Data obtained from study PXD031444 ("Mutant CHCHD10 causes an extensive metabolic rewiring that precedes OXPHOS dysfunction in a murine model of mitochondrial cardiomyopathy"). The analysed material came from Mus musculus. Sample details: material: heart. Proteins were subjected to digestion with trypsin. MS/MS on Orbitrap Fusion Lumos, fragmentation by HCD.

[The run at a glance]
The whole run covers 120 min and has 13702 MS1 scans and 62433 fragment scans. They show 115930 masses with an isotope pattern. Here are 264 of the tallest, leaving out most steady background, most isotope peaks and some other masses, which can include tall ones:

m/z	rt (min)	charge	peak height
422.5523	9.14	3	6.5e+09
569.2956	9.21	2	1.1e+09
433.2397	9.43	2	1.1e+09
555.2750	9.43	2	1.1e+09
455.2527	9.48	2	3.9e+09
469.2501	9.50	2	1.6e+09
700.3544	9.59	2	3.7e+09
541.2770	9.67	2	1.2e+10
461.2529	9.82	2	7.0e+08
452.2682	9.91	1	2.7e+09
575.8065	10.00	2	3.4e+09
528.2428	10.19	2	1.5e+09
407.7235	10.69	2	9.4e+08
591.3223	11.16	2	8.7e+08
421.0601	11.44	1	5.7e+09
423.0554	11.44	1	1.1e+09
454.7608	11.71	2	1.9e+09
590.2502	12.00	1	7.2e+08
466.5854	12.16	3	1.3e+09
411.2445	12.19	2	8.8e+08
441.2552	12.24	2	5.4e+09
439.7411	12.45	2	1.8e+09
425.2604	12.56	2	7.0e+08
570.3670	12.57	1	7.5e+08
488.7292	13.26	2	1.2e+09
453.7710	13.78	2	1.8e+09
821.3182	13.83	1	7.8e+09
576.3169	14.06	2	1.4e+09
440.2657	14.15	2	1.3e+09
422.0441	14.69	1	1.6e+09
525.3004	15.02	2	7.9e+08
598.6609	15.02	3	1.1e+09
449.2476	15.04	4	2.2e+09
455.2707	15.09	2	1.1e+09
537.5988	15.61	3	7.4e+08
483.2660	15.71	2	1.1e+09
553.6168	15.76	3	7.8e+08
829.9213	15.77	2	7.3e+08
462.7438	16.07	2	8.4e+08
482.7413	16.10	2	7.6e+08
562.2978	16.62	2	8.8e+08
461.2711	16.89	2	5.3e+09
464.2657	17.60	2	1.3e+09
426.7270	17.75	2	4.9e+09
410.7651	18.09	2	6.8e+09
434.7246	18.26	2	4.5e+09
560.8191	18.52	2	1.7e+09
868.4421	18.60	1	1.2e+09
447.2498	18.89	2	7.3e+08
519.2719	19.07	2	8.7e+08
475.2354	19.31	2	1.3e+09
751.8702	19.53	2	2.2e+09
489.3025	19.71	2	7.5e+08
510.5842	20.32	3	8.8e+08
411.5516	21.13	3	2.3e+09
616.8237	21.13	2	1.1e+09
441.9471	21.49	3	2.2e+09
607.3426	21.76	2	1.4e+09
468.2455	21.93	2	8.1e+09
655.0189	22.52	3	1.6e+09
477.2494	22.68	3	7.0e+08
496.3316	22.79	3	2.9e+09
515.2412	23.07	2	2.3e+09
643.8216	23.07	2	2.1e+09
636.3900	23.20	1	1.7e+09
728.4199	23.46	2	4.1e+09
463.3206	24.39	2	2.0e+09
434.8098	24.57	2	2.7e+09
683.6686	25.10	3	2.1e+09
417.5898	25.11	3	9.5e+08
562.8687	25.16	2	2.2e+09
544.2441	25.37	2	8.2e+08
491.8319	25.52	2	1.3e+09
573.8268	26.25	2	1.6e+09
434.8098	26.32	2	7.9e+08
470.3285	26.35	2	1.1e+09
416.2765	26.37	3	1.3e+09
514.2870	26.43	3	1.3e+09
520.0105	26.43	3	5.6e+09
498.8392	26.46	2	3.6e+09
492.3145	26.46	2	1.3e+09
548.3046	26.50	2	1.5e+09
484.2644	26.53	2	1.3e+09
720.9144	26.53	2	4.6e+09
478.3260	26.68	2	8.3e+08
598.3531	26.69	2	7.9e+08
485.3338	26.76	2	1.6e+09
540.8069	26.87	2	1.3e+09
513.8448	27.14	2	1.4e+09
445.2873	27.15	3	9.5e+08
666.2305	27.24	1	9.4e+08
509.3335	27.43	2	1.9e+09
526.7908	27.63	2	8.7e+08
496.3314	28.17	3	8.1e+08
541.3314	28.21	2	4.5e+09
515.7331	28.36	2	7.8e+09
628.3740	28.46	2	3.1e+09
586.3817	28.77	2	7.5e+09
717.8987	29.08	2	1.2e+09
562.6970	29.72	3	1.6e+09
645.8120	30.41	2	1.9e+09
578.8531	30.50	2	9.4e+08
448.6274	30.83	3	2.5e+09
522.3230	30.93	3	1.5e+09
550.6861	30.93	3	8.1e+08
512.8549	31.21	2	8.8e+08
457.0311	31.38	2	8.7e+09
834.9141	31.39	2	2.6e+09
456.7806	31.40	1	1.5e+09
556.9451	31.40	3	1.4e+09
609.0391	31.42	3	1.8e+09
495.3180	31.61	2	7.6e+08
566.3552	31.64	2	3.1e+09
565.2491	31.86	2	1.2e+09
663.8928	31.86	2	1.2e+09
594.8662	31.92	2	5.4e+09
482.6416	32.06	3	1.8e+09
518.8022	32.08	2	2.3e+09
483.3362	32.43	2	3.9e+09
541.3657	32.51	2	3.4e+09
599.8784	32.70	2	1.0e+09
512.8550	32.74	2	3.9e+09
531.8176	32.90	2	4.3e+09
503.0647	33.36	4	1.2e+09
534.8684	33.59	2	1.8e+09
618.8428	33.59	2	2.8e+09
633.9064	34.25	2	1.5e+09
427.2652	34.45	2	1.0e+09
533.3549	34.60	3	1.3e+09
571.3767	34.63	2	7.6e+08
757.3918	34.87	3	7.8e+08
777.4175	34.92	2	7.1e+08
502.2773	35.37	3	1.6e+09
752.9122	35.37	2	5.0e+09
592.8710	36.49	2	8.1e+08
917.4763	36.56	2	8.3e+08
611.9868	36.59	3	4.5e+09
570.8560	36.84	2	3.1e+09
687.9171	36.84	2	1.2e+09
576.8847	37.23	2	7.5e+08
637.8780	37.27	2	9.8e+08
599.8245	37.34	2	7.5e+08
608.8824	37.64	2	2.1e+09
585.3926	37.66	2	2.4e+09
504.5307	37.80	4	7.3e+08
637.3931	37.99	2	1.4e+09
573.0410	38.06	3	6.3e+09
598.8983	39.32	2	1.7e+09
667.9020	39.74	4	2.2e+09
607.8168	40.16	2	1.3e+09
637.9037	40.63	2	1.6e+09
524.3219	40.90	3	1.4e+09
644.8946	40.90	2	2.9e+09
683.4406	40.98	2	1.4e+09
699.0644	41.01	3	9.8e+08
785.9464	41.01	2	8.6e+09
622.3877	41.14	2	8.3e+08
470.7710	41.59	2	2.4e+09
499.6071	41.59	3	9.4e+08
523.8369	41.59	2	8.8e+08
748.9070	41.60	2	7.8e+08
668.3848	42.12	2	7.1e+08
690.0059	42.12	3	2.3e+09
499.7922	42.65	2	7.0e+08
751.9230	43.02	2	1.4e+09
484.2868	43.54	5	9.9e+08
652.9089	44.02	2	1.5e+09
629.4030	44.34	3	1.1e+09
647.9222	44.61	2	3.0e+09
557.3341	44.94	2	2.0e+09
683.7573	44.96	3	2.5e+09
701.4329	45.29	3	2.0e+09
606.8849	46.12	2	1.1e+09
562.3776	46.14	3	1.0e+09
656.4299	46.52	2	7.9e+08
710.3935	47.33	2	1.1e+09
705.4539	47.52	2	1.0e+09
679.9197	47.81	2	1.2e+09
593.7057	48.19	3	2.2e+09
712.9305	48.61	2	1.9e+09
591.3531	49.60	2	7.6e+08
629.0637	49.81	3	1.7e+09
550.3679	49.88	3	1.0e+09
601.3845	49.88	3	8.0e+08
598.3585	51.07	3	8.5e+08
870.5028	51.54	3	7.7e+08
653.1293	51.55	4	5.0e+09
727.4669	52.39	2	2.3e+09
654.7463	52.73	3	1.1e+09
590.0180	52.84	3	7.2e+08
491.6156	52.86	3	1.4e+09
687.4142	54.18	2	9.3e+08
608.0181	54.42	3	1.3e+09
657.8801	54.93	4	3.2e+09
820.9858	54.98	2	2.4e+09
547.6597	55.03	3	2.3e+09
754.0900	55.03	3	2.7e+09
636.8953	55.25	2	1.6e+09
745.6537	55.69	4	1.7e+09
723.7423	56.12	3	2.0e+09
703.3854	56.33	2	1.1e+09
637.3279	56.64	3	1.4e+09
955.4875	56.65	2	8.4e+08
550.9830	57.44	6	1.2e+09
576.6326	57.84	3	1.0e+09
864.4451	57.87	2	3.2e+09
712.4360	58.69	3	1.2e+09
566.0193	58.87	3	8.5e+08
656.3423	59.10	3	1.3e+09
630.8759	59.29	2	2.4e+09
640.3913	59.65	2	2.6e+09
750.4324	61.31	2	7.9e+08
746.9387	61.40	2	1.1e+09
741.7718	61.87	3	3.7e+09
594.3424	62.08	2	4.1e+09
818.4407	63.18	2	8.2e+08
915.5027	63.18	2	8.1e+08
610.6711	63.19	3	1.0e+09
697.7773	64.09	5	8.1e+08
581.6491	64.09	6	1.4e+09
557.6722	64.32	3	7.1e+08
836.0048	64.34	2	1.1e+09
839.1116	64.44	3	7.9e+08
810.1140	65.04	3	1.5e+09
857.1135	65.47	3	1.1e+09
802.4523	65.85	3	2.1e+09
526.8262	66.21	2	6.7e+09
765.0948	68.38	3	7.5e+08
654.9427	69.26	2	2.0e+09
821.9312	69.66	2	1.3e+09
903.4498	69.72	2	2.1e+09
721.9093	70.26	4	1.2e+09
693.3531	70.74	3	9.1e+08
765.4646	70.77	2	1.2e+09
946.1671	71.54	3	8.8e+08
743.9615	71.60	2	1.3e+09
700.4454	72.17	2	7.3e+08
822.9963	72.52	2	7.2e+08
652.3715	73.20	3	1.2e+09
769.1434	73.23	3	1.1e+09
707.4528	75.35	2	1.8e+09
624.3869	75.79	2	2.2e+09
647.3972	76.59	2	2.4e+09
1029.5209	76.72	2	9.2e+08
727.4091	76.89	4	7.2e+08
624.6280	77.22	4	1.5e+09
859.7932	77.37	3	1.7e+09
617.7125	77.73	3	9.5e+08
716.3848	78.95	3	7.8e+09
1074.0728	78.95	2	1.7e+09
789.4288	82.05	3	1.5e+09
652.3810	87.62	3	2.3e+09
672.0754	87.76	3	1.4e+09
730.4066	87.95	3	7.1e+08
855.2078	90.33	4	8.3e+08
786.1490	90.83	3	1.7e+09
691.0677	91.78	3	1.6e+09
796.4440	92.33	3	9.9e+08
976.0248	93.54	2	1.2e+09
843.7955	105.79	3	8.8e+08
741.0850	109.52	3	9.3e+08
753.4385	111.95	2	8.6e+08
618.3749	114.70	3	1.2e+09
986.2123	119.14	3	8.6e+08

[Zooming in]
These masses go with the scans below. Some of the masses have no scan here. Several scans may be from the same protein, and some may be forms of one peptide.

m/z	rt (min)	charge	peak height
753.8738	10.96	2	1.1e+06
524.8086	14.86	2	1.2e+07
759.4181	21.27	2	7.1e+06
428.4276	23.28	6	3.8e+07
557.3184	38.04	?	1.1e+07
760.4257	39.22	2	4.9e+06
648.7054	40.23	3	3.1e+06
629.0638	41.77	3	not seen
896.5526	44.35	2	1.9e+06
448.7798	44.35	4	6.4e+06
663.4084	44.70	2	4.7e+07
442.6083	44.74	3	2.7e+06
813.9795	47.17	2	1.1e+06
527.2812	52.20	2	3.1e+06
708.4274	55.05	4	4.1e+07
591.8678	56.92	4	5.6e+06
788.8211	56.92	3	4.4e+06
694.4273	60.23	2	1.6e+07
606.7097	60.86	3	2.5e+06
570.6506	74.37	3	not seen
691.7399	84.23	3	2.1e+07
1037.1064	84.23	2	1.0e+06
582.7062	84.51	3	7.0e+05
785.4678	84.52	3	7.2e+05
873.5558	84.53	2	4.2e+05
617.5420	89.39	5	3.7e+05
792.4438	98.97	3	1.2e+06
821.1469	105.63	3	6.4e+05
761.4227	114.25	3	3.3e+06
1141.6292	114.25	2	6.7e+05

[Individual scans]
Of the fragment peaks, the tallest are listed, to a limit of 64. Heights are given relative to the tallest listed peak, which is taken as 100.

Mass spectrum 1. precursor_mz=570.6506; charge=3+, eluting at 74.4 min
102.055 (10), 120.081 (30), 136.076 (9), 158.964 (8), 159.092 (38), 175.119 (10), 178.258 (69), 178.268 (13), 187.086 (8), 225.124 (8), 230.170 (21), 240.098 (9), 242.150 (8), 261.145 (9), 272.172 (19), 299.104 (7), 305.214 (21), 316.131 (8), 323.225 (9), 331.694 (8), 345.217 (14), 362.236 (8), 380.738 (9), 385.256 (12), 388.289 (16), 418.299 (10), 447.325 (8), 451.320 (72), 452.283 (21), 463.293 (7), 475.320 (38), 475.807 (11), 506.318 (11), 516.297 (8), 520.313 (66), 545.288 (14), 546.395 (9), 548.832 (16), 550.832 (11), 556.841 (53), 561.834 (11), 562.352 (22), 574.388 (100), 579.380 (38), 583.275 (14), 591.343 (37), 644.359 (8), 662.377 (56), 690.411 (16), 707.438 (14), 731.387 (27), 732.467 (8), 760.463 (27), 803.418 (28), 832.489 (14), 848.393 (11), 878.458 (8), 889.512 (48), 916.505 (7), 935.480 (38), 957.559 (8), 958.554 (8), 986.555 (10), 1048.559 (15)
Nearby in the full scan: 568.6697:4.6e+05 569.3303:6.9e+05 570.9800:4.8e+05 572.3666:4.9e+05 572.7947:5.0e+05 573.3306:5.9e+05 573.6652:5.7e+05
Sequence: [TMTpro]-TNAALGFSQMLPR
Confidence: 99%
Source protein: Mitochondrial inner membrane m-AAA protease component paraplegin (Spg7, Q3ULF4)
Interpreted peaks:
m/z 120.08: imm F
m/z 175.12: y1
m/z 242.15: internal ALG
m/z 272.17: y2
m/z 305.21: cleaved tag
m/z 385.26: y3
m/z 516.30: y4
m/z 591.34: b3
m/z 644.36: y5
m/z 662.38: b4
m/z 731.39: y6
m/z 832.49: b6
m/z 878.46: y7
m/z 935.48: y8
m/z 1048.56: y9

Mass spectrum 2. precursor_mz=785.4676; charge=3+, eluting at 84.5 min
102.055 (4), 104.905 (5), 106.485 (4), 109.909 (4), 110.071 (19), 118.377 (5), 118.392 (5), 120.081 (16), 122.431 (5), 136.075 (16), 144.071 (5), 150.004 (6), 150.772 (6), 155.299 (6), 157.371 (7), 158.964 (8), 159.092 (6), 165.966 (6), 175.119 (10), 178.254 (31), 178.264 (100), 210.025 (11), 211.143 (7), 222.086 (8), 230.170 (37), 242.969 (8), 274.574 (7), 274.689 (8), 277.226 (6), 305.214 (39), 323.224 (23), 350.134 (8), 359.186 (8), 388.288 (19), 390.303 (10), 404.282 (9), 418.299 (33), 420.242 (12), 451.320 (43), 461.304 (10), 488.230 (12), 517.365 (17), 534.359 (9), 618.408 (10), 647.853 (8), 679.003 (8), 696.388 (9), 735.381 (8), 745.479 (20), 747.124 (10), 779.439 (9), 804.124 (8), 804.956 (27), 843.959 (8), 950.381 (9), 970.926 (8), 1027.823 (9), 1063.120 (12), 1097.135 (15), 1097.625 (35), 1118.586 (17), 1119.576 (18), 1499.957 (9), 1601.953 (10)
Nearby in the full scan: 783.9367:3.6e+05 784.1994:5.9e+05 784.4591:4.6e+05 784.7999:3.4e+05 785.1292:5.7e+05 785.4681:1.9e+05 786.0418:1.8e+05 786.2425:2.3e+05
Sequence: not identified

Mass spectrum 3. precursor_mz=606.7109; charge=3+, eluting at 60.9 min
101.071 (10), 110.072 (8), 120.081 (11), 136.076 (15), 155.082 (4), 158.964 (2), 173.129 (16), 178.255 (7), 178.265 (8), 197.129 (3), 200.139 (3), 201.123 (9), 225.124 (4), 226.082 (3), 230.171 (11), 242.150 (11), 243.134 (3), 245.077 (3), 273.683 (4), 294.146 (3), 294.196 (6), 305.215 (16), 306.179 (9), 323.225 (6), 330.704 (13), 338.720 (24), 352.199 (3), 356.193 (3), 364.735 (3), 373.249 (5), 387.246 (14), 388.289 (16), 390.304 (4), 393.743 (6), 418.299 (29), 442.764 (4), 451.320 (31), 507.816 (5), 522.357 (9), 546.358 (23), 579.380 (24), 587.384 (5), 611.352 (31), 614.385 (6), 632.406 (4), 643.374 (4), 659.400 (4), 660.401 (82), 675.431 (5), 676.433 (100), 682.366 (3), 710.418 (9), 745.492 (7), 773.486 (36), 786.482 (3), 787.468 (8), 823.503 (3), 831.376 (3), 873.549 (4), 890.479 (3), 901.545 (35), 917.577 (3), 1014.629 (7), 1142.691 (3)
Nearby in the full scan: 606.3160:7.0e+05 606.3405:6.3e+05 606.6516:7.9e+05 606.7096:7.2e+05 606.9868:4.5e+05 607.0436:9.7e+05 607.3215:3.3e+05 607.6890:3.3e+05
Sequence: [TMTpro]-LQNLQLQPGK[TMTpro]A
Confidence: 99%
Source protein: Sterol carrier protein 2 (Scp2, P32020)
Interpreted peaks:
m/z 101.07: imm Q
m/z 155.08: internal PG
m/z 242.15: internal LQ
m/z 305.22: cleaved tag
m/z 338.72: y4++
m/z 356.19: internal QNL
m/z 390.30: a1
m/z 418.30: b1
m/z 522.36: y2
m/z 546.36: b2
m/z 579.38: y3
m/z 587.38: internal PGK[TMTpro]
m/z 632.41: a3
m/z 643.37: b3-NH3
m/z 659.40: y4-NH3
m/z 660.40: b3
m/z 676.43: y4
m/z 745.49: a4
m/z 773.49: b4
m/z 787.47: y5-NH3
m/z 873.55: a5
m/z 901.55: b5
m/z 917.58: y6
m/z 1014.63: b6
m/z 1142.69: b7

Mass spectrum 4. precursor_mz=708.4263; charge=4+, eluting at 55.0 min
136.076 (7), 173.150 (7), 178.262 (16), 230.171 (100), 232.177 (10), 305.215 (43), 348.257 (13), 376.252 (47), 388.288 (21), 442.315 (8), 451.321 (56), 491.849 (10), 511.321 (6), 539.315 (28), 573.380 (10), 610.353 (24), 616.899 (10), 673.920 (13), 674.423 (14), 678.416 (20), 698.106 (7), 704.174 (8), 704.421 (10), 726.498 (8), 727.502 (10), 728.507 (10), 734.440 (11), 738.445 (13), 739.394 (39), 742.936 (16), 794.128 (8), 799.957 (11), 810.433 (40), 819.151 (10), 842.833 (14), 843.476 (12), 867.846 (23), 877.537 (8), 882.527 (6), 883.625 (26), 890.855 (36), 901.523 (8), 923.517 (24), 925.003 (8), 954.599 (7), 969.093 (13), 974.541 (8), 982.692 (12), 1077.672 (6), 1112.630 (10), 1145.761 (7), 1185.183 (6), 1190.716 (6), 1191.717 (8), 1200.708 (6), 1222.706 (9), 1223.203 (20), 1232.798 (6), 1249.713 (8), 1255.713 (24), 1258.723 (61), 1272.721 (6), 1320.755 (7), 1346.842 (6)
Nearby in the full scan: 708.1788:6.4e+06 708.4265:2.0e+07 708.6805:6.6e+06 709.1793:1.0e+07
Sequence: [TMTpro]-AYAEALK[TMTpro]ENSYVK[TMTpro]K[TMTpro]
Confidence: 99%
Source protein: Tropomodulin-1 (Tmod1, P49813)
Interpreted peaks:
m/z 136.08: imm Y
m/z 305.22: cleaved tag
m/z 348.26: a1
m/z 376.25: b1
m/z 442.32: y2++
m/z 451.32: y1
m/z 491.85: y3++
m/z 511.32: a2
m/z 539.32: b2
m/z 573.38: y4++
m/z 610.35: b3
m/z 616.90: y5++
m/z 673.92: y6++
m/z 674.42: y9+++
m/z 678.42: b7++
m/z 698.11: y10+++
m/z 704.17: p-NH3++++
m/z 704.42: p-NH3++++ isotope
m/z 738.45: y7++
m/z 739.39: b4
m/z 742.94: b8++
m/z 794.13: b13+++
m/z 799.96: b9++
m/z 810.43: b5
m/z 819.15: y13+++
m/z 843.48: b10++
m/z 883.63: y2
m/z 923.52: b6
m/z 925.00: b11++
m/z 954.60: y8++
m/z 974.54: b12++
m/z 982.69: y3
m/z 1145.76: y4
m/z 1232.80: y5
m/z 1346.84: y6

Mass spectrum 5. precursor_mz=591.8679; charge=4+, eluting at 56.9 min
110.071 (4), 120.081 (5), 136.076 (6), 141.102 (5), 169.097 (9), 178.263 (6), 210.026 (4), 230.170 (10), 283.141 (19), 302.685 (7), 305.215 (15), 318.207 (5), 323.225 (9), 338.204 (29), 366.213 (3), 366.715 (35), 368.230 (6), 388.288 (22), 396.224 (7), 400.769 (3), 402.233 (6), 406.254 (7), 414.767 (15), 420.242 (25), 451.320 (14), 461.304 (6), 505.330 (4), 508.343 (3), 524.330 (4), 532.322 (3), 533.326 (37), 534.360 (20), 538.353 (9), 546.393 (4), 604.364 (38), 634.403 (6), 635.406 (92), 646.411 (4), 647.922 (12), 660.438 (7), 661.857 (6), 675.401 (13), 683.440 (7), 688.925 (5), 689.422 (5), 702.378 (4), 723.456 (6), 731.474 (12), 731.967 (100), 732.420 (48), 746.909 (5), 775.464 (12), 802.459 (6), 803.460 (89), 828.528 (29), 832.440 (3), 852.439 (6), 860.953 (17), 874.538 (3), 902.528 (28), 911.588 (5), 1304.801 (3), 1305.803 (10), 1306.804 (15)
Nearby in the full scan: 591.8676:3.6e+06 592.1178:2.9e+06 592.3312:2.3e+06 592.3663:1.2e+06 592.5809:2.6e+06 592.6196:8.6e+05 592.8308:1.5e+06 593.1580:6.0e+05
Sequence: [TMTpro]-DLAAGAVPANLK[TMTpro]PSK[TMTpro]
Confidence: 99%
Source protein: Microtubule-associated protein 1A (Map1a, Q9QYR6)
Interpreted peaks:
m/z 141.10: internal PA-CO
m/z 169.10: internal PA
m/z 283.14: internal PAN
m/z 305.22: cleaved tag
m/z 318.21: y3++
m/z 396.22: internal PANL
m/z 420.24: b1
m/z 451.32: y1
m/z 505.33: a2
m/z 533.33: b2
m/z 534.36: y4++
m/z 538.35: y2
m/z 546.39: internal LK[TMTpro]
m/z 604.36: b3
m/z 635.41: y3
m/z 647.92: y6++
m/z 660.44: internal NLK[TMTpro]
m/z 675.40: b4
m/z 683.44: y7++
m/z 723.46: y8-NH3++
m/z 731.47: internal ANLK[TMTpro]
m/z 731.97: y8++
m/z 732.42: b5
m/z 775.46: a6
m/z 803.46: b6
m/z 828.53: internal PANLK[TMTpro]
m/z 874.54: a7
m/z 902.53: b7

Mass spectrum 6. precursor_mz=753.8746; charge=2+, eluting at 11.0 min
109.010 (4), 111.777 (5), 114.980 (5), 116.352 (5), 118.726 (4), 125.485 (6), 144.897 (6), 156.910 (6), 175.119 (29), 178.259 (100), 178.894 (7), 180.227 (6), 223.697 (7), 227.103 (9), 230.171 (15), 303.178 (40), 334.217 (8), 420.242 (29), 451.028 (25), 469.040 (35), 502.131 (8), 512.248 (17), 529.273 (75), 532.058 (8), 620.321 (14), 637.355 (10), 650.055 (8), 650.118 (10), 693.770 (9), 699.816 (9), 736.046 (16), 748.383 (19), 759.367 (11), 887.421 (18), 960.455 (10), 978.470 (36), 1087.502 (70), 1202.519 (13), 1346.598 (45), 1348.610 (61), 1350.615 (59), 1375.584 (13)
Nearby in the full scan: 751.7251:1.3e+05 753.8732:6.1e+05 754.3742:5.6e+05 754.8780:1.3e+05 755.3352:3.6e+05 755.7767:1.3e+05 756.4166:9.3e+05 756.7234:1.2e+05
Sequence: [TMTpro]-DAEQTEPEQR
Confidence: 99%
Source protein: Microtubule-associated protein 1A (Map1a, Q9QYR6)
Interpreted peaks:
m/z 175.12: y1
m/z 227.10: internal EP
m/z 303.18: y2
m/z 420.24: b1
m/z 512.25: y4-NH3
m/z 529.27: y4
m/z 620.32: b3
m/z 748.38: b4
m/z 759.37: y6
m/z 887.42: y7
m/z 960.46: b6-H2O
m/z 978.47: b6
m/z 1087.50: y9

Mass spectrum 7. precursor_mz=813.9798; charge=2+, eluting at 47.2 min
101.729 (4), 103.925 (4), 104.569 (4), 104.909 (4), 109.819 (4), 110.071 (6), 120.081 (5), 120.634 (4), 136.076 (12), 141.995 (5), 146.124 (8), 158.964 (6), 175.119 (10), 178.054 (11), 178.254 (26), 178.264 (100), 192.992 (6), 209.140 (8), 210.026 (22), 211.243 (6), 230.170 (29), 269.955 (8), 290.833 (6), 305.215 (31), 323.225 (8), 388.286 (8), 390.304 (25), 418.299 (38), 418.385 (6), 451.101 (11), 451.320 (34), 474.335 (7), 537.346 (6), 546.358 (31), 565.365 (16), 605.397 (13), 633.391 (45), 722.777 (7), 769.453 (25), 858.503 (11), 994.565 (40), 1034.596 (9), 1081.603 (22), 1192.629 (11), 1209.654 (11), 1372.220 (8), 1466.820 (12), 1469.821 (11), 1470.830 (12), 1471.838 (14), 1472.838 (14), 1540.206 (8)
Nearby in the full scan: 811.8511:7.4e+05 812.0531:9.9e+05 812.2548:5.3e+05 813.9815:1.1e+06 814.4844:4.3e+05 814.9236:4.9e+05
Sequence: [TMTpro]-LQSPQGFNK[TMTpro]
Confidence: 99%
Source protein: Mitochondrial S-adenosylmethionine carrier protein (Slc25a26, Q5U680)
Interpreted peaks:
m/z 120.08: imm F
m/z 305.22: cleaved tag
m/z 390.30: a1
m/z 418.30: b1
m/z 451.32: y1
m/z 546.36: b2
m/z 565.37: y2
m/z 605.40: a3
m/z 633.39: b3
m/z 769.45: y4
m/z 858.50: b5
m/z 994.57: y6
m/z 1081.60: y7
m/z 1192.63: y8-NH3
m/z 1209.65: y8

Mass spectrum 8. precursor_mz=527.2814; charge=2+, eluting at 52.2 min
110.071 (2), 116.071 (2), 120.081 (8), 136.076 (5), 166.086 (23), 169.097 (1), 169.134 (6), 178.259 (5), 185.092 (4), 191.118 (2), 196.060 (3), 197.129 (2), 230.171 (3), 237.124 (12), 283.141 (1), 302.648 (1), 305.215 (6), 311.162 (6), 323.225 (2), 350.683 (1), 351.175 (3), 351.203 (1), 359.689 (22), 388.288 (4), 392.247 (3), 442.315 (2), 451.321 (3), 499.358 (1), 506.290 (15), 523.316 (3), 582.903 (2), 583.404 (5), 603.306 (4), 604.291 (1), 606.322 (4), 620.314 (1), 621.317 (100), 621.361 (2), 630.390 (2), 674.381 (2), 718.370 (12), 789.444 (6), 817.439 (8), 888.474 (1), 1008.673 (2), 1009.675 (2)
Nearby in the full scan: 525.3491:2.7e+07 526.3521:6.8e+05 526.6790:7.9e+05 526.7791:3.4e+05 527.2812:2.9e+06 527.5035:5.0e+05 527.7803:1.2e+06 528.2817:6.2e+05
Sequence: [TMTpro]-SNDPVAF
Confidence: 99%
Source protein: Tropomodulin-1 (Tmod1, P49813)
Interpreted peaks:
m/z 120.08: imm F
m/z 166.09: y1
m/z 169.13: internal PV-CO
m/z 197.13: internal PV
m/z 237.12: y2
m/z 305.22: cleaved tag
m/z 392.25: b1
m/z 506.29: b2
m/z 603.31: b3-H2O
m/z 604.29: b3-NH3
m/z 621.32: b3
m/z 718.37: b4
m/z 789.44: a5
m/z 817.44: b5
m/z 888.47: b6

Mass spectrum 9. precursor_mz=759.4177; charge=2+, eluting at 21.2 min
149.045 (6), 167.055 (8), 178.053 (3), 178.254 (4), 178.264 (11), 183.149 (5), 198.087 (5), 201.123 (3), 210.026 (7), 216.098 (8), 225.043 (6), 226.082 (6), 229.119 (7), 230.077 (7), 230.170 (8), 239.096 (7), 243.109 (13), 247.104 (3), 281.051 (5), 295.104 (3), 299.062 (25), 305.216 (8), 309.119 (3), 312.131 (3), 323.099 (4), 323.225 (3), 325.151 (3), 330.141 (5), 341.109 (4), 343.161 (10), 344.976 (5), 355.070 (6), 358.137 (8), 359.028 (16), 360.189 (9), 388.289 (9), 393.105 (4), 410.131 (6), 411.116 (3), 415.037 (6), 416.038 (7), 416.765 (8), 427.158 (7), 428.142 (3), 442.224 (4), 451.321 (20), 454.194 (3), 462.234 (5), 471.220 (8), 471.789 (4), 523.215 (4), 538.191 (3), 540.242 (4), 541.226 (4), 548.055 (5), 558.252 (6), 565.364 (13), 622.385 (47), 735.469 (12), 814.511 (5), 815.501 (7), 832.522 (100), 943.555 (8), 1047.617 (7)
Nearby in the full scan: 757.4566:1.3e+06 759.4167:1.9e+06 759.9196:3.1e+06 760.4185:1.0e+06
Sequence: IDNQSQPLGNK[TMTpro]
Confidence: 99%
Source protein: Tropomodulin-1 (Tmod1, P49813)
Interpreted peaks:
m/z 198.09: internal QS-H2O
m/z 201.12: a2
m/z 216.10: internal QS
m/z 229.12: b2
m/z 230.08: internal DN
m/z 243.11: internal NQ
m/z 305.22: cleaved tag
m/z 312.13: internal NQS-H2O
m/z 325.15: b3-H2O
m/z 330.14: internal NQS
m/z 343.16: b3
m/z 358.14: internal DNQ
m/z 416.77: y5++
m/z 451.32: y1
m/z 454.19: b4-NH3
m/z 471.22: b4
m/z 540.24: b5-H2O
m/z 541.23: b5-NH3
m/z 558.25: b5
m/z 565.36: y2
m/z 622.39: y3
m/z 735.47: y4
m/z 815.50: y5-NH3
m/z 832.52: y5
m/z 943.56: y6-NH3
m/z 1047.62: y7

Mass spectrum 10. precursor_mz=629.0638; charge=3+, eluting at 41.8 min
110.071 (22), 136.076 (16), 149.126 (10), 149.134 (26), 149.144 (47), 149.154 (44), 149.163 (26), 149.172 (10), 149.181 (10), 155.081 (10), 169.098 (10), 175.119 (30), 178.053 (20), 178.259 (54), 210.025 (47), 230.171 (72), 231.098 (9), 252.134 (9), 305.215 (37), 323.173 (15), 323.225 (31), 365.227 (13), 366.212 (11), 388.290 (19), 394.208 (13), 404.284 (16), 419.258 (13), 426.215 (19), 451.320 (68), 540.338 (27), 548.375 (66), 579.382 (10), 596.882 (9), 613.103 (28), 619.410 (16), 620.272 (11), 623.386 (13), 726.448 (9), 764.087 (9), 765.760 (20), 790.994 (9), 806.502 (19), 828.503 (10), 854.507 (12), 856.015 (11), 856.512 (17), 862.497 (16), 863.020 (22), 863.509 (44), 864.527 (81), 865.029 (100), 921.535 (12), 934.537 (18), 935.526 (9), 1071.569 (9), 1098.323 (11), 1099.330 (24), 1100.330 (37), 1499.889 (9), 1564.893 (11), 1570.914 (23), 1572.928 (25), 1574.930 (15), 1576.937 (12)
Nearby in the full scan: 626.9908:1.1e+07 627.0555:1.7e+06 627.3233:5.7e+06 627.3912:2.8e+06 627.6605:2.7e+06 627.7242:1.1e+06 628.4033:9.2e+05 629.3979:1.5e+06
Sequence: [TMTpro]-NLK[TMTpro]DLNQK[TMTpro]
Confidence: 90%
Source protein: Biogenesis of lysosome-related organelles complex 1 subunit 2 (Bloc1s2, Q9CWG9)
Interpreted peaks:
m/z 305.22: cleaved tag
m/z 419.26: b1
m/z 451.32: y1
m/z 540.34: b4++
m/z 579.38: y2
m/z 596.88: b5++
m/z 623.39: p-NH3+++
m/z 806.50: y4
m/z 921.54: y5

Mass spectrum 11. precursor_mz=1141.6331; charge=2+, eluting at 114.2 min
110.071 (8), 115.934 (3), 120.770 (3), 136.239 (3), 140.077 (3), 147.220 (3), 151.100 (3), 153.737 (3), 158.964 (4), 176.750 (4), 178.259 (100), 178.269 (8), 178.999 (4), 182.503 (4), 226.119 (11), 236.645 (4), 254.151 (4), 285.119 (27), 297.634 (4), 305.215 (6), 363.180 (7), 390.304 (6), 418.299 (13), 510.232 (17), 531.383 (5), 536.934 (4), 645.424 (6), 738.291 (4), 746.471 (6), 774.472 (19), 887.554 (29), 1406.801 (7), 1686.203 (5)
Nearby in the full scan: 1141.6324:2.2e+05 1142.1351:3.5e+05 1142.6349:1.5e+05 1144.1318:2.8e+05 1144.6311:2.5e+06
Sequence: [TMTpro]-IINELPQFFPVGLPQHE
Confidence: 99%
Source protein: Replication protein A 14 kDa subunit (Rpa3, Q9CQ71)
Interpreted peaks:
m/z 110.07: imm H
m/z 226.12: internal PQ
m/z 254.15: internal PVG
m/z 285.12: y2
m/z 305.22: cleaved tag
m/z 363.18: internal PQH
m/z 390.30: a1
m/z 418.30: b1
m/z 510.23: y4
m/z 531.38: b2
m/z 645.42: b3
m/z 746.47: a4
m/z 774.47: b4
m/z 887.55: b5
m/z 1406.80: b9

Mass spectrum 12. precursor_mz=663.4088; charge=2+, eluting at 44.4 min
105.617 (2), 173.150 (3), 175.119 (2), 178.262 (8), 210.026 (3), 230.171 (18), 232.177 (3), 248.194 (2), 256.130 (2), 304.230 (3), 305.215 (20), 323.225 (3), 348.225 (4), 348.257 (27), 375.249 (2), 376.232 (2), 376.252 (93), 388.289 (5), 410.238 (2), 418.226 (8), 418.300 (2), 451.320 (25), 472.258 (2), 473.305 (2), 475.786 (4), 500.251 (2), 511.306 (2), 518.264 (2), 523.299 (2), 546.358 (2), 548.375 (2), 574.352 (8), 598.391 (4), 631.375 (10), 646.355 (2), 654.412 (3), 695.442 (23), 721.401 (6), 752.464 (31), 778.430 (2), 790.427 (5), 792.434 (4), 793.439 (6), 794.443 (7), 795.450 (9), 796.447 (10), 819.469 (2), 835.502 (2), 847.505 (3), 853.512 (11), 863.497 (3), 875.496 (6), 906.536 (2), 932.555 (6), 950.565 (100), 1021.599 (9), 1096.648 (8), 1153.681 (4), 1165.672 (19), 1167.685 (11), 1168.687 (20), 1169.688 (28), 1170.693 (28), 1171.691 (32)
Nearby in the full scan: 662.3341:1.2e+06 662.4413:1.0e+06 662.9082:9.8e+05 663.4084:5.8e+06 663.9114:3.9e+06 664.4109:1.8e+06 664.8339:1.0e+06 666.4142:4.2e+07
Sequence: [TMTpro]-APTGPFK[TMTpro]
Confidence: 99%
Source protein: Tropomodulin-1 (Tmod1, P49813)
Interpreted peaks:
m/z 256.13: internal PTG
m/z 305.22: cleaved tag
m/z 348.26: a1
m/z 376.25: b1
m/z 451.32: y1
m/z 473.31: b2
m/z 475.79: y6++
m/z 500.25: internal PTGPF
m/z 546.36: a3
m/z 574.35: b3
m/z 598.39: y2
m/z 631.38: b4
m/z 695.44: y3
m/z 752.46: y4
m/z 835.50: y5-H2O
m/z 847.51: a6
m/z 853.51: y5
m/z 875.50: b6
m/z 932.56: y6-H2O
m/z 950.57: y6

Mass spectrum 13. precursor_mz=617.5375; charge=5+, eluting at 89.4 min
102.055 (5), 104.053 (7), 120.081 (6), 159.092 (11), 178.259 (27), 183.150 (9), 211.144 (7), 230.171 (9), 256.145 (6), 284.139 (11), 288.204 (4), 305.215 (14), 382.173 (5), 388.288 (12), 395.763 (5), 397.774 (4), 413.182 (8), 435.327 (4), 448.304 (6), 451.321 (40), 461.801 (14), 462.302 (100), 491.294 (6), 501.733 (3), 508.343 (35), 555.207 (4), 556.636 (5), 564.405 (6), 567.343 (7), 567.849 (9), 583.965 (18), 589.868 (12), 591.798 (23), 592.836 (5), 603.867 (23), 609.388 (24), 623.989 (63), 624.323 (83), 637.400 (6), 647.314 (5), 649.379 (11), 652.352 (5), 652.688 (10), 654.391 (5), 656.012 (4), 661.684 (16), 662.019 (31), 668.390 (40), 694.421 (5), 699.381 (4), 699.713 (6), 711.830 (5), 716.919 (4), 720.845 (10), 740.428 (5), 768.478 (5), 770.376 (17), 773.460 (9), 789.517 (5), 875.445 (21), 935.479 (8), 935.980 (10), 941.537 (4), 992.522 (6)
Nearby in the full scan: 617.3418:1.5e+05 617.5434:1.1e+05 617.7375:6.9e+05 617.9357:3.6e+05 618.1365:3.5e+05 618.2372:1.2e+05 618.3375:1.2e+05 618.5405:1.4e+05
Sequence: [TMTpro]-K[TMTpro]ADC[Carbamidomethyl]TITM[Oxidation]ADSDLLALMTGK[TMTpro]
Confidence: 80%
Not ruled out: [TMTpro]-K[TMTpro]ADC[Carbamidomethyl]TITMADSDLLALM[Oxidation]TGK[TMTpro] (10%)
Too few site-determining ions to place the modification firmly.
Source protein: Sterol carrier protein 2 (Scp2, P32020)
Interpreted peaks (best match):
m/z 104.05: imm M
m/z 305.22: cleaved tag
m/z 451.32: y1
m/z 462.30: b3++
m/z 508.34: y2
m/z 567.34: y8-NH3++
m/z 567.85: y8-NH3++ isotope
m/z 592.84: b5++
m/z 609.39: y3
m/z 649.38: b6++
m/z 668.39: y10-NH3++
m/z 740.43: y4
m/z 992.52: y16-NH3++

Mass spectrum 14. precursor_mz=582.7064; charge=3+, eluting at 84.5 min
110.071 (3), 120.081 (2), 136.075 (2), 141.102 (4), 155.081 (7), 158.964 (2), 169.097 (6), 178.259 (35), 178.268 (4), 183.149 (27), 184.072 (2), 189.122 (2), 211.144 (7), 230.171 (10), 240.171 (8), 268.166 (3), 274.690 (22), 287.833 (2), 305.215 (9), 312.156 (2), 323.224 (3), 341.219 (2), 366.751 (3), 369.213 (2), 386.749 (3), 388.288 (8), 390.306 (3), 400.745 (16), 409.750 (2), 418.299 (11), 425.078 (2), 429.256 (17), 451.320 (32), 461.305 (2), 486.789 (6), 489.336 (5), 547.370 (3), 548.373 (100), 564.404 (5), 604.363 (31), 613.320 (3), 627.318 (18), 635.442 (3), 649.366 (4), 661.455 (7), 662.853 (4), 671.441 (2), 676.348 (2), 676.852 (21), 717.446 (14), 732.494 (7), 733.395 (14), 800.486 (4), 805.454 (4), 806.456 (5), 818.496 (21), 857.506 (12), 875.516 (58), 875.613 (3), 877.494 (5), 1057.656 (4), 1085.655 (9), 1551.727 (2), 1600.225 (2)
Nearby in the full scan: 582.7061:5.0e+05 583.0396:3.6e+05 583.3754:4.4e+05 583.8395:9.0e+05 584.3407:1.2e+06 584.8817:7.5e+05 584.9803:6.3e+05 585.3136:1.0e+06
Sequence: [TMTpro]-LADLTGPIIPK[TMTpro]
Confidence: 99%
Source protein: Tropomodulin-1 (Tmod1, P49813)
Interpreted peaks:
m/z 155.08: internal GP
m/z 183.15: internal PI-CO
m/z 211.14: internal PI
m/z 268.17: internal GPI
m/z 274.69: y2++
m/z 305.22: cleaved tag
m/z 369.21: internal LTGP
m/z 390.31: a1
m/z 418.30: b1
m/z 451.32: y1
m/z 489.34: b2
m/z 548.37: y2
m/z 604.36: b3
m/z 661.46: y3
m/z 717.45: b4
m/z 800.49: b5-H2O
m/z 818.50: b5
m/z 857.51: b6-H2O
m/z 875.52: b6
m/z 1057.66: a8
m/z 1085.66: b8

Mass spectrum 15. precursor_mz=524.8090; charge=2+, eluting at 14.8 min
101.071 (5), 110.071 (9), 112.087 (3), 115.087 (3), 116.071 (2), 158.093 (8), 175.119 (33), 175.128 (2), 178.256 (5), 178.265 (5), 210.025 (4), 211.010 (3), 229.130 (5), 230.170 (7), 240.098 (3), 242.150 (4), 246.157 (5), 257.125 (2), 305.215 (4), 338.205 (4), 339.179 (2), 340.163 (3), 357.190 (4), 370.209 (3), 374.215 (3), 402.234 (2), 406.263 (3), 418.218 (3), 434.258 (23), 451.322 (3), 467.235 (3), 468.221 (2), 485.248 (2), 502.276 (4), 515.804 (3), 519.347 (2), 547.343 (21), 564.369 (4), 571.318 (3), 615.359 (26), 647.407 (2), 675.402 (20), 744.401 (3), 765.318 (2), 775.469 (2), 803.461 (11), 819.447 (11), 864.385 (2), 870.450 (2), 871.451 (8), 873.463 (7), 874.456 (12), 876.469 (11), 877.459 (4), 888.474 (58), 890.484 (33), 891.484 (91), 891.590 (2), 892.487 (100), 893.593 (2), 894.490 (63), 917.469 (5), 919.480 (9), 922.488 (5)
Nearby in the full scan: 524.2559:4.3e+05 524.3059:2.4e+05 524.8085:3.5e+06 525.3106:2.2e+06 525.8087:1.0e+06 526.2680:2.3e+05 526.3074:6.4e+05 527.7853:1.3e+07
Sequence: [TMTpro]-ELQAGAR
Confidence: 95%
Source protein: Vitelline membrane outer layer protein 1 homolog (Vmo1, Q5SXG7)
Interpreted peaks:
m/z 101.07: imm Q
m/z 112.09: imm R-NH3
m/z 158.09: y1-NH3
m/z 175.12: y1
m/z 229.13: y2-NH3
m/z 246.16: y2
m/z 257.13: internal QAG
m/z 305.22: cleaved tag
m/z 357.19: y4-NH3
m/z 370.21: internal LQAG
m/z 374.22: y4
m/z 406.26: a1
m/z 434.26: b1
m/z 485.25: y5-NH3
m/z 502.28: y5
m/z 515.80: p-H2O++
m/z 519.35: a2
m/z 547.34: b2
m/z 615.36: y6
m/z 647.41: a3
m/z 675.40: b3
m/z 775.47: a5
m/z 803.46: b5

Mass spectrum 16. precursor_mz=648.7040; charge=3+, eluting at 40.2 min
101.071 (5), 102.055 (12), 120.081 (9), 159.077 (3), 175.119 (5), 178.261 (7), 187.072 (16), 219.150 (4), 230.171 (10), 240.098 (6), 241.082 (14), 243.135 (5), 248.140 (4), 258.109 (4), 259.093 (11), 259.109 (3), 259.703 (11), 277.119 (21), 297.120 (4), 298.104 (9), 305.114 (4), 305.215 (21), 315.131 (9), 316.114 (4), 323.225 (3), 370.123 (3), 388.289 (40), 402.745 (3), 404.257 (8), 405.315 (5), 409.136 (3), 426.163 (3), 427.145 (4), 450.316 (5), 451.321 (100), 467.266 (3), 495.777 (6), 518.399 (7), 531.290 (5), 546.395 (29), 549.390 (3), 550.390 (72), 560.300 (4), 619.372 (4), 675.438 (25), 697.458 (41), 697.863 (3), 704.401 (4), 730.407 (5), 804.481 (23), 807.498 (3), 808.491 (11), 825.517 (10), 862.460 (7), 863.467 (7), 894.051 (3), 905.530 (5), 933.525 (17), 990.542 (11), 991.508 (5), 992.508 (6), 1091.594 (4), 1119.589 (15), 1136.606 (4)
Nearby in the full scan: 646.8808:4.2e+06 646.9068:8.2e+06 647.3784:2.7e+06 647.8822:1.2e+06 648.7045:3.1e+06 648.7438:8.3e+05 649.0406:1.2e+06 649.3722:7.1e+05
Sequence: K[TMTpro]LEEEGEQFVK[TMTpro]
Confidence: 98%
Source protein: Sterol carrier protein 2 (Scp2, P32020)
Interpreted peaks:
m/z 101.07: imm Q
m/z 102.06: imm E
m/z 120.08: imm F
m/z 159.08: internal EG-CO
m/z 187.07: internal EG
m/z 240.10: internal EQ-H2O
m/z 241.08: internal EE-H2O
m/z 243.14: internal LE
m/z 258.11: internal EQ
m/z 259.09: internal EE
m/z 297.12: internal GEQ-H2O
m/z 298.10: internal EEG-H2O
m/z 305.22: cleaved tag
m/z 315.13: internal GEQ
m/z 316.11: internal EEG
m/z 402.75: b4++
m/z 405.32: a1
m/z 451.32: y1
m/z 467.27: b5++
m/z 495.78: b6++
m/z 518.40: a2
m/z 546.40: b2
m/z 550.39: y2
m/z 560.30: b7++
m/z 675.44: b3
m/z 697.46: y3
m/z 697.86: b9++
m/z 804.48: b4
m/z 808.49: y4-NH3
m/z 825.52: y4
m/z 905.53: a5
m/z 933.53: b5
m/z 990.54: b6
m/z 1091.59: a7
m/z 1119.59: b7

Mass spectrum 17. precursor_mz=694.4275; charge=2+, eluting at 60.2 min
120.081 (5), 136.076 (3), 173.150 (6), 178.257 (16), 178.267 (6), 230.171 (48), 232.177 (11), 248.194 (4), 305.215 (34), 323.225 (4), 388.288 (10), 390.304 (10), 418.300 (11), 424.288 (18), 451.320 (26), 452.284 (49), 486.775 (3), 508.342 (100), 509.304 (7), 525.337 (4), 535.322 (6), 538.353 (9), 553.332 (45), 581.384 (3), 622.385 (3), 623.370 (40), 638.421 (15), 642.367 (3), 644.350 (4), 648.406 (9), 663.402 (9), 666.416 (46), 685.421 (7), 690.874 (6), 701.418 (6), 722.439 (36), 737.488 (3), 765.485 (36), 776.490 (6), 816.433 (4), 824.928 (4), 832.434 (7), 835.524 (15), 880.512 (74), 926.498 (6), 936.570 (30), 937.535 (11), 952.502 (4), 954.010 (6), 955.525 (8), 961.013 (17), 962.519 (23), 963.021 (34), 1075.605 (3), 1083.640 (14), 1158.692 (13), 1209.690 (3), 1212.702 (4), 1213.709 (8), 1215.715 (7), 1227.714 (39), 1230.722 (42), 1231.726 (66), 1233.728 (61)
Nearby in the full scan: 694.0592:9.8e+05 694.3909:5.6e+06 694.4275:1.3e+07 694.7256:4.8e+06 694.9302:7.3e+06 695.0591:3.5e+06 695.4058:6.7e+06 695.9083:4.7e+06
Sequence: [TMTpro]-FTIVDGK[TMTpro]
Confidence: 99%
Source protein: Mitochondrial inner membrane m-AAA protease component paraplegin (Spg7, Q3ULF4)
Interpreted peaks:
m/z 120.08: imm F
m/z 305.22: cleaved tag
m/z 424.29: a1
m/z 451.32: y1
m/z 452.28: b1
m/z 508.34: y2
m/z 525.34: a2
m/z 535.32: b2-H2O
m/z 553.33: b2
m/z 623.37: y3
m/z 638.42: a3
m/z 648.41: b3-H2O
m/z 666.42: b3
m/z 685.42: p-H2O++
m/z 722.44: y4
m/z 737.49: a4
m/z 765.49: b4
m/z 835.52: y5
m/z 880.51: b5
m/z 936.57: y6
m/z 937.54: b6

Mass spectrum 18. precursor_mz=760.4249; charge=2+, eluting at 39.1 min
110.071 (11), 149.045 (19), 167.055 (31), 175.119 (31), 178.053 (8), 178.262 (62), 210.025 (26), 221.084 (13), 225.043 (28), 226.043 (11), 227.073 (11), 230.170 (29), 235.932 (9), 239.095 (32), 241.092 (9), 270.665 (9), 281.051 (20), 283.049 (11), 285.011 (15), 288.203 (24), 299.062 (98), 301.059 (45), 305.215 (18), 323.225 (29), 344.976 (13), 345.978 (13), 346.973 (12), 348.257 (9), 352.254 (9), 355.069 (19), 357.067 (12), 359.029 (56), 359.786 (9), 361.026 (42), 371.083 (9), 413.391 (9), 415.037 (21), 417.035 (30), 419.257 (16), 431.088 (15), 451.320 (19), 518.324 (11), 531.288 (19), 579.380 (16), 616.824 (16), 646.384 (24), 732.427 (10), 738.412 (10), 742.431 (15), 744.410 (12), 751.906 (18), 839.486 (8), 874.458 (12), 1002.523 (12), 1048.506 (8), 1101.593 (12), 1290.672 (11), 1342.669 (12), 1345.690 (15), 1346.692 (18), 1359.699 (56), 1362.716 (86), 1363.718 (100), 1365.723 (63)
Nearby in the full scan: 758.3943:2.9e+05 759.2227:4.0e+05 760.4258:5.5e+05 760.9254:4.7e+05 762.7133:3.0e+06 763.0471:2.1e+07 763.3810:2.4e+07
Sequence: [TMTpro]-NVQLTENEIR
Confidence: 90%
Source protein: Serine/threonine-protein phosphatase PP1-alpha catalytic subunit (Ppp1ca, P62137)
Interpreted peaks:
m/z 175.12: y1
m/z 288.20: y2
m/z 305.22: cleaved tag
m/z 419.26: b1
m/z 518.32: b2
m/z 531.29: y4
m/z 646.38: b3
m/z 751.91: p-NH3++
m/z 874.46: y7
m/z 1002.52: y8
m/z 1101.59: y9

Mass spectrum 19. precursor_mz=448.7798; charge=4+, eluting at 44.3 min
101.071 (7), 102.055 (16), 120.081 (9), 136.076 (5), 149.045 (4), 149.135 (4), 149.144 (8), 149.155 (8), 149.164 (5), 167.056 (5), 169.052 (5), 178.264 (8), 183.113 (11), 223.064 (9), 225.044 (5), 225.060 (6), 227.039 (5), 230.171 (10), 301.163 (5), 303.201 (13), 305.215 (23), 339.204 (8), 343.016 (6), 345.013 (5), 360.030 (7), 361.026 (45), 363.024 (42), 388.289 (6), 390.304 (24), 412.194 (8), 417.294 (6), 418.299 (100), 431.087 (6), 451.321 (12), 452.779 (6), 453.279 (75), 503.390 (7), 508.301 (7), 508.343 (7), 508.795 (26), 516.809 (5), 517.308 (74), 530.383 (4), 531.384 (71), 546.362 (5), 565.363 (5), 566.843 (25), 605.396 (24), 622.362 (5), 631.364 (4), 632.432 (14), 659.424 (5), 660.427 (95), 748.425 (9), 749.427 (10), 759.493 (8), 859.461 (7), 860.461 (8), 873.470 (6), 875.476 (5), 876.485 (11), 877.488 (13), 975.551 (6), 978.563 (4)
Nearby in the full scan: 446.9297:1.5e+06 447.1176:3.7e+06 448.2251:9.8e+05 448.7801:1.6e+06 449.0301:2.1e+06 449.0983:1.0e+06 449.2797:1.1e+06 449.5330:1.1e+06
Sequence: [TMTpro]-LLEVQGSRPGK[TMTpro]
Confidence: 99%
Source protein: Serine/threonine-protein phosphatase PP1-alpha catalytic subunit (Ppp1ca, P62137)
Interpreted peaks:
m/z 101.07: imm Q
m/z 102.06: imm E
m/z 301.16: internal GSR
m/z 303.20: y3++
m/z 305.22: cleaved tag
m/z 390.30: a1
m/z 418.30: b1
m/z 451.32: y1
m/z 453.28: y6++
m/z 503.39: a2
m/z 508.30: y7-H2O++
m/z 508.34: y2
m/z 508.80: y7-NH3++
m/z 517.31: y7++
m/z 531.38: b2
m/z 566.84: y8++
m/z 605.40: y3
m/z 622.36: y9-H2O++
m/z 631.36: y9++
m/z 632.43: a3
m/z 660.43: b3
m/z 759.49: b4

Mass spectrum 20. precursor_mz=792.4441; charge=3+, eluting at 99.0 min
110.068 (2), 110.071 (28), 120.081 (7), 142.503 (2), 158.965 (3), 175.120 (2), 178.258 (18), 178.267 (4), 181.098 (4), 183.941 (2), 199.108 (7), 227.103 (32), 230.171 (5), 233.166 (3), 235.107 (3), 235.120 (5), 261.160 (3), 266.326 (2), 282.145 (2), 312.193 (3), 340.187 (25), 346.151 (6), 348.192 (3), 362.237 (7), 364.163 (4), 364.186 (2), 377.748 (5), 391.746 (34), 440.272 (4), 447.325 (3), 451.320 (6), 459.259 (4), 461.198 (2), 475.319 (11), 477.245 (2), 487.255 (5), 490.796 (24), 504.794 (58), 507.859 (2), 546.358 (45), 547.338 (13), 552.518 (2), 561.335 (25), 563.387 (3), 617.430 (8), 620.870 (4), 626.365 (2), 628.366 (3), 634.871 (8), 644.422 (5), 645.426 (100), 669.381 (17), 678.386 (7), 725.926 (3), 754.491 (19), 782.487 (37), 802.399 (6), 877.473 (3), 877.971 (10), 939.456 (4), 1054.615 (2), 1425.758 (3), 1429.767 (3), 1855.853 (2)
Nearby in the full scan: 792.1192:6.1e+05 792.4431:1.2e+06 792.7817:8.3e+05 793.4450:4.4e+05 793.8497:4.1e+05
Sequence: none found

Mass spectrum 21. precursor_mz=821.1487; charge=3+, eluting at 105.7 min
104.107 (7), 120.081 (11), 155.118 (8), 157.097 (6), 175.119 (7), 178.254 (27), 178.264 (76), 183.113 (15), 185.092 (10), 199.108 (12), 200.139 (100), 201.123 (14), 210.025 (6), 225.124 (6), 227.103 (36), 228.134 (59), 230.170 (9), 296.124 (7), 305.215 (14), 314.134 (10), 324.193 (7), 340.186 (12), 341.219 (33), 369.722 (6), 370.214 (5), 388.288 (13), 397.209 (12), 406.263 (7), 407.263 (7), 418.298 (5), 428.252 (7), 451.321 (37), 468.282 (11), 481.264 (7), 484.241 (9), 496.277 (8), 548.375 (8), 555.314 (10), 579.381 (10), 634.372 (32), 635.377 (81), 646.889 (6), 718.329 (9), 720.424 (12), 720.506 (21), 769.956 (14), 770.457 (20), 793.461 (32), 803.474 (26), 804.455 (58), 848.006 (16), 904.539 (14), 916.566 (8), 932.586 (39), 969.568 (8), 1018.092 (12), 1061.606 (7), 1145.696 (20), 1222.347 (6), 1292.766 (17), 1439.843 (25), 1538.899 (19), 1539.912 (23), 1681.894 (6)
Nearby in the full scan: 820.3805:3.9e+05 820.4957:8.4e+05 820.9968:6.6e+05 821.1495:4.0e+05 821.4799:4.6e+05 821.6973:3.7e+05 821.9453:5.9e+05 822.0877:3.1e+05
Sequence: NLISPELGVVFFNVPDK[TMTpro]LR
Confidence: 99%
Source protein: Microtubule-associated protein 1A (Map1a, Q9QYR6)
Interpreted peaks:
m/z 120.08: imm F
m/z 175.12: y1
m/z 200.14: a2
m/z 228.13: b2
m/z 296.12: internal SPE-H2O
m/z 305.22: cleaved tag
m/z 314.13: internal SPE
m/z 324.19: b3-NH3
m/z 340.19: internal PEL
m/z 341.22: b3
m/z 397.21: internal PELG
m/z 428.25: b4
m/z 496.28: internal PELGV
m/z 646.89: y8++
m/z 720.42: y9++
m/z 720.51: y3
m/z 769.96: y10++
m/z 770.46: y10++ isotope
m/z 848.01: y12++
m/z 904.54: y13++
m/z 932.59: y5
m/z 1145.70: y7
m/z 1292.77: y8
m/z 1439.84: y9
m/z 1538.90: y10
m/z 1539.91: y10 isotope

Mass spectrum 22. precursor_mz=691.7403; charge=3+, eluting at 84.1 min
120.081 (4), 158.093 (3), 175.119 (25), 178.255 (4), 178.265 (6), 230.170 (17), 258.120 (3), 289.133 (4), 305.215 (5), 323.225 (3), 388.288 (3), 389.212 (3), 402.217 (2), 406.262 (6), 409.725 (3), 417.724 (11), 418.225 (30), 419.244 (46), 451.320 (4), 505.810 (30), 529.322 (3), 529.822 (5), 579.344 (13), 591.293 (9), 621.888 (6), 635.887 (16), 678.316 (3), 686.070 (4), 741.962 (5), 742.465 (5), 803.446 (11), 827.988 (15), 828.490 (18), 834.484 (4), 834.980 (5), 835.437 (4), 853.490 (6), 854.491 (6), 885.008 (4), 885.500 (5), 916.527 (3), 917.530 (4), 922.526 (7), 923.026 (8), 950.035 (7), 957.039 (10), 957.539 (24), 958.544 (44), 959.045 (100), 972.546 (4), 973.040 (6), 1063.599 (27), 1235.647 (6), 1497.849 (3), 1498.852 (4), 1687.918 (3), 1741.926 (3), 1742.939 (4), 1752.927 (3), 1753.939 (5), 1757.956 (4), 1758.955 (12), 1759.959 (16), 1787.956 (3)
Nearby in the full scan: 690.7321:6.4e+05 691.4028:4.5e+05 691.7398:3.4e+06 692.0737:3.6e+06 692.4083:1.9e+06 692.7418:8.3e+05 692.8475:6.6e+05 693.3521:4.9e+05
Sequence: [TMTpro]-TK[TMTpro]GDFILVGDLMR
Confidence: 99%
Source protein: DNA damage-binding protein 1 (Ddb1, Q3U1J4)
Interpreted peaks:
m/z 120.08: imm F
m/z 158.09: y1-NH3
m/z 175.12: y1
m/z 289.13: y2-NH3
m/z 305.22: cleaved tag
m/z 402.22: y3-NH3
m/z 406.26: b1
m/z 419.24: y3
m/z 505.81: b4++
m/z 579.34: b5++
m/z 591.29: y5
m/z 635.89: b6++
m/z 686.07: p-NH3+++
m/z 741.96: b8++
m/z 742.47: b8++ isotope
m/z 803.45: y7
m/z 827.99: b10++
m/z 828.49: b10++ isotope
m/z 834.48: y12++
m/z 834.98: y12++ isotope
m/z 916.53: y8
m/z 917.53: y8 isotope
m/z 1063.60: y9
m/z 1235.65: y11

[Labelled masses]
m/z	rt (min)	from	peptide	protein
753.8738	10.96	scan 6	[TMTpro]-DAEQTEPEQR	Map1a
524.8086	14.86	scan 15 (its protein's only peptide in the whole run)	[TMTpro]-ELQAGAR	Vmo1 (rests on one peptide)
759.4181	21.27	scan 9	IDNQSQPLGNK[TMTpro]	Tmod1
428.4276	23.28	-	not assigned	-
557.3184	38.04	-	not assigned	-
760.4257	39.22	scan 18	[TMTpro]-NVQLTENEIR	Ppp1ca
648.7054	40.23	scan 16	K[TMTpro]LEEEGEQFVK[TMTpro]	Scp2
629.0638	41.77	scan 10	[TMTpro]-NLK[TMTpro]DLNQK[TMTpro]	Bloc1s2
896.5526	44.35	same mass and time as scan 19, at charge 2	[TMTpro]-LLEVQGSRPGK[TMTpro]	Ppp1ca
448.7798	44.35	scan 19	[TMTpro]-LLEVQGSRPGK[TMTpro]	Ppp1ca
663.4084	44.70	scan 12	[TMTpro]-APTGPFK[TMTpro]	Tmod1
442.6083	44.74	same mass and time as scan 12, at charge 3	[TMTpro]-APTGPFK[TMTpro]	Tmod1
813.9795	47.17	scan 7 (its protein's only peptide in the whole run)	[TMTpro]-LQSPQGFNK[TMTpro]	Slc25a26 (rests on one peptide)
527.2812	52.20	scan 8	[TMTpro]-SNDPVAF	Tmod1
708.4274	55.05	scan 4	[TMTpro]-AYAEALK[TMTpro]ENSYVK[TMTpro]K[TMTpro]	Tmod1
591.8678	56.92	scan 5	[TMTpro]-DLAAGAVPANLK[TMTpro]PSK[TMTpro]	Map1a
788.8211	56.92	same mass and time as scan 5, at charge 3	[TMTpro]-DLAAGAVPANLK[TMTpro]PSK[TMTpro]	Map1a
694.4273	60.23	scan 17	[TMTpro]-FTIVDGK[TMTpro]	Spg7
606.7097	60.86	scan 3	[TMTpro]-LQNLQLQPGK[TMTpro]A	Scp2
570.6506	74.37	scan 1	[TMTpro]-TNAALGFSQMLPR	Spg7
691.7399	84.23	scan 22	[TMTpro]-TK[TMTpro]GDFILVGDLMR	Ddb1
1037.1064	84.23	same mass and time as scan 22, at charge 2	[TMTpro]-TK[TMTpro]GDFILVGDLMR	Ddb1
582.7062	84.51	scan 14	[TMTpro]-LADLTGPIIPK[TMTpro]	Tmod1
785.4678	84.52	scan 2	not assigned	-
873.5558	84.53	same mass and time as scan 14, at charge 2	[TMTpro]-LADLTGPIIPK[TMTpro]	Tmod1
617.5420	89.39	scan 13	[TMTpro]-K[TMTpro]ADC[Carbamidomethyl]TITM[Oxidation]ADSDLLALMTGK[TMTpro] (site uncertain)	Scp2
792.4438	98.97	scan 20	not assigned	-
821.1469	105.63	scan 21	NLISPELGVVFFNVPDK[TMTpro]LR	Map1a
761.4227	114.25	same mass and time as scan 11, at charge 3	[TMTpro]-IINELPQFFPVGLPQHE	Rpa3
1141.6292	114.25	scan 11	[TMTpro]-IINELPQFFPVGLPQHE	Rpa3

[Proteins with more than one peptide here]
- Scans 1 and 17: 2 peptides of Mitochondrial inner membrane m-AAA protease component paraplegin (Spg7, Q3ULF4). These scans cover residues 295-301 and 600-612 of its 781 residues.
- Scans 3, 13 and 16: 3 peptides of Sterol carrier protein 2 (Scp2, P32020). These scans cover residues 443-453, 492-511 and 535-545 of its 547 residues.
- Scans 4, 8, 9, 12 and 14: 5 peptides of Tropomodulin-1 (Tmod1, P49813). These scans cover residues 57-63, 215-228, 236-242, 287-297 and 344-354 of its 359 residues.
- Scans 5, 6 and 21: 3 peptides of Microtubule-associated protein 1A (Map1a, Q9QYR6). These scans cover residues 126-144, 298-312 and 1916-1925 of its 2776 residues.
- Scans 18 and 19: 2 peptides of Serine/threonine-protein phosphatase PP1-alpha catalytic subunit (Ppp1ca, P62137). These scans cover residues 16-36 of its 330 residues.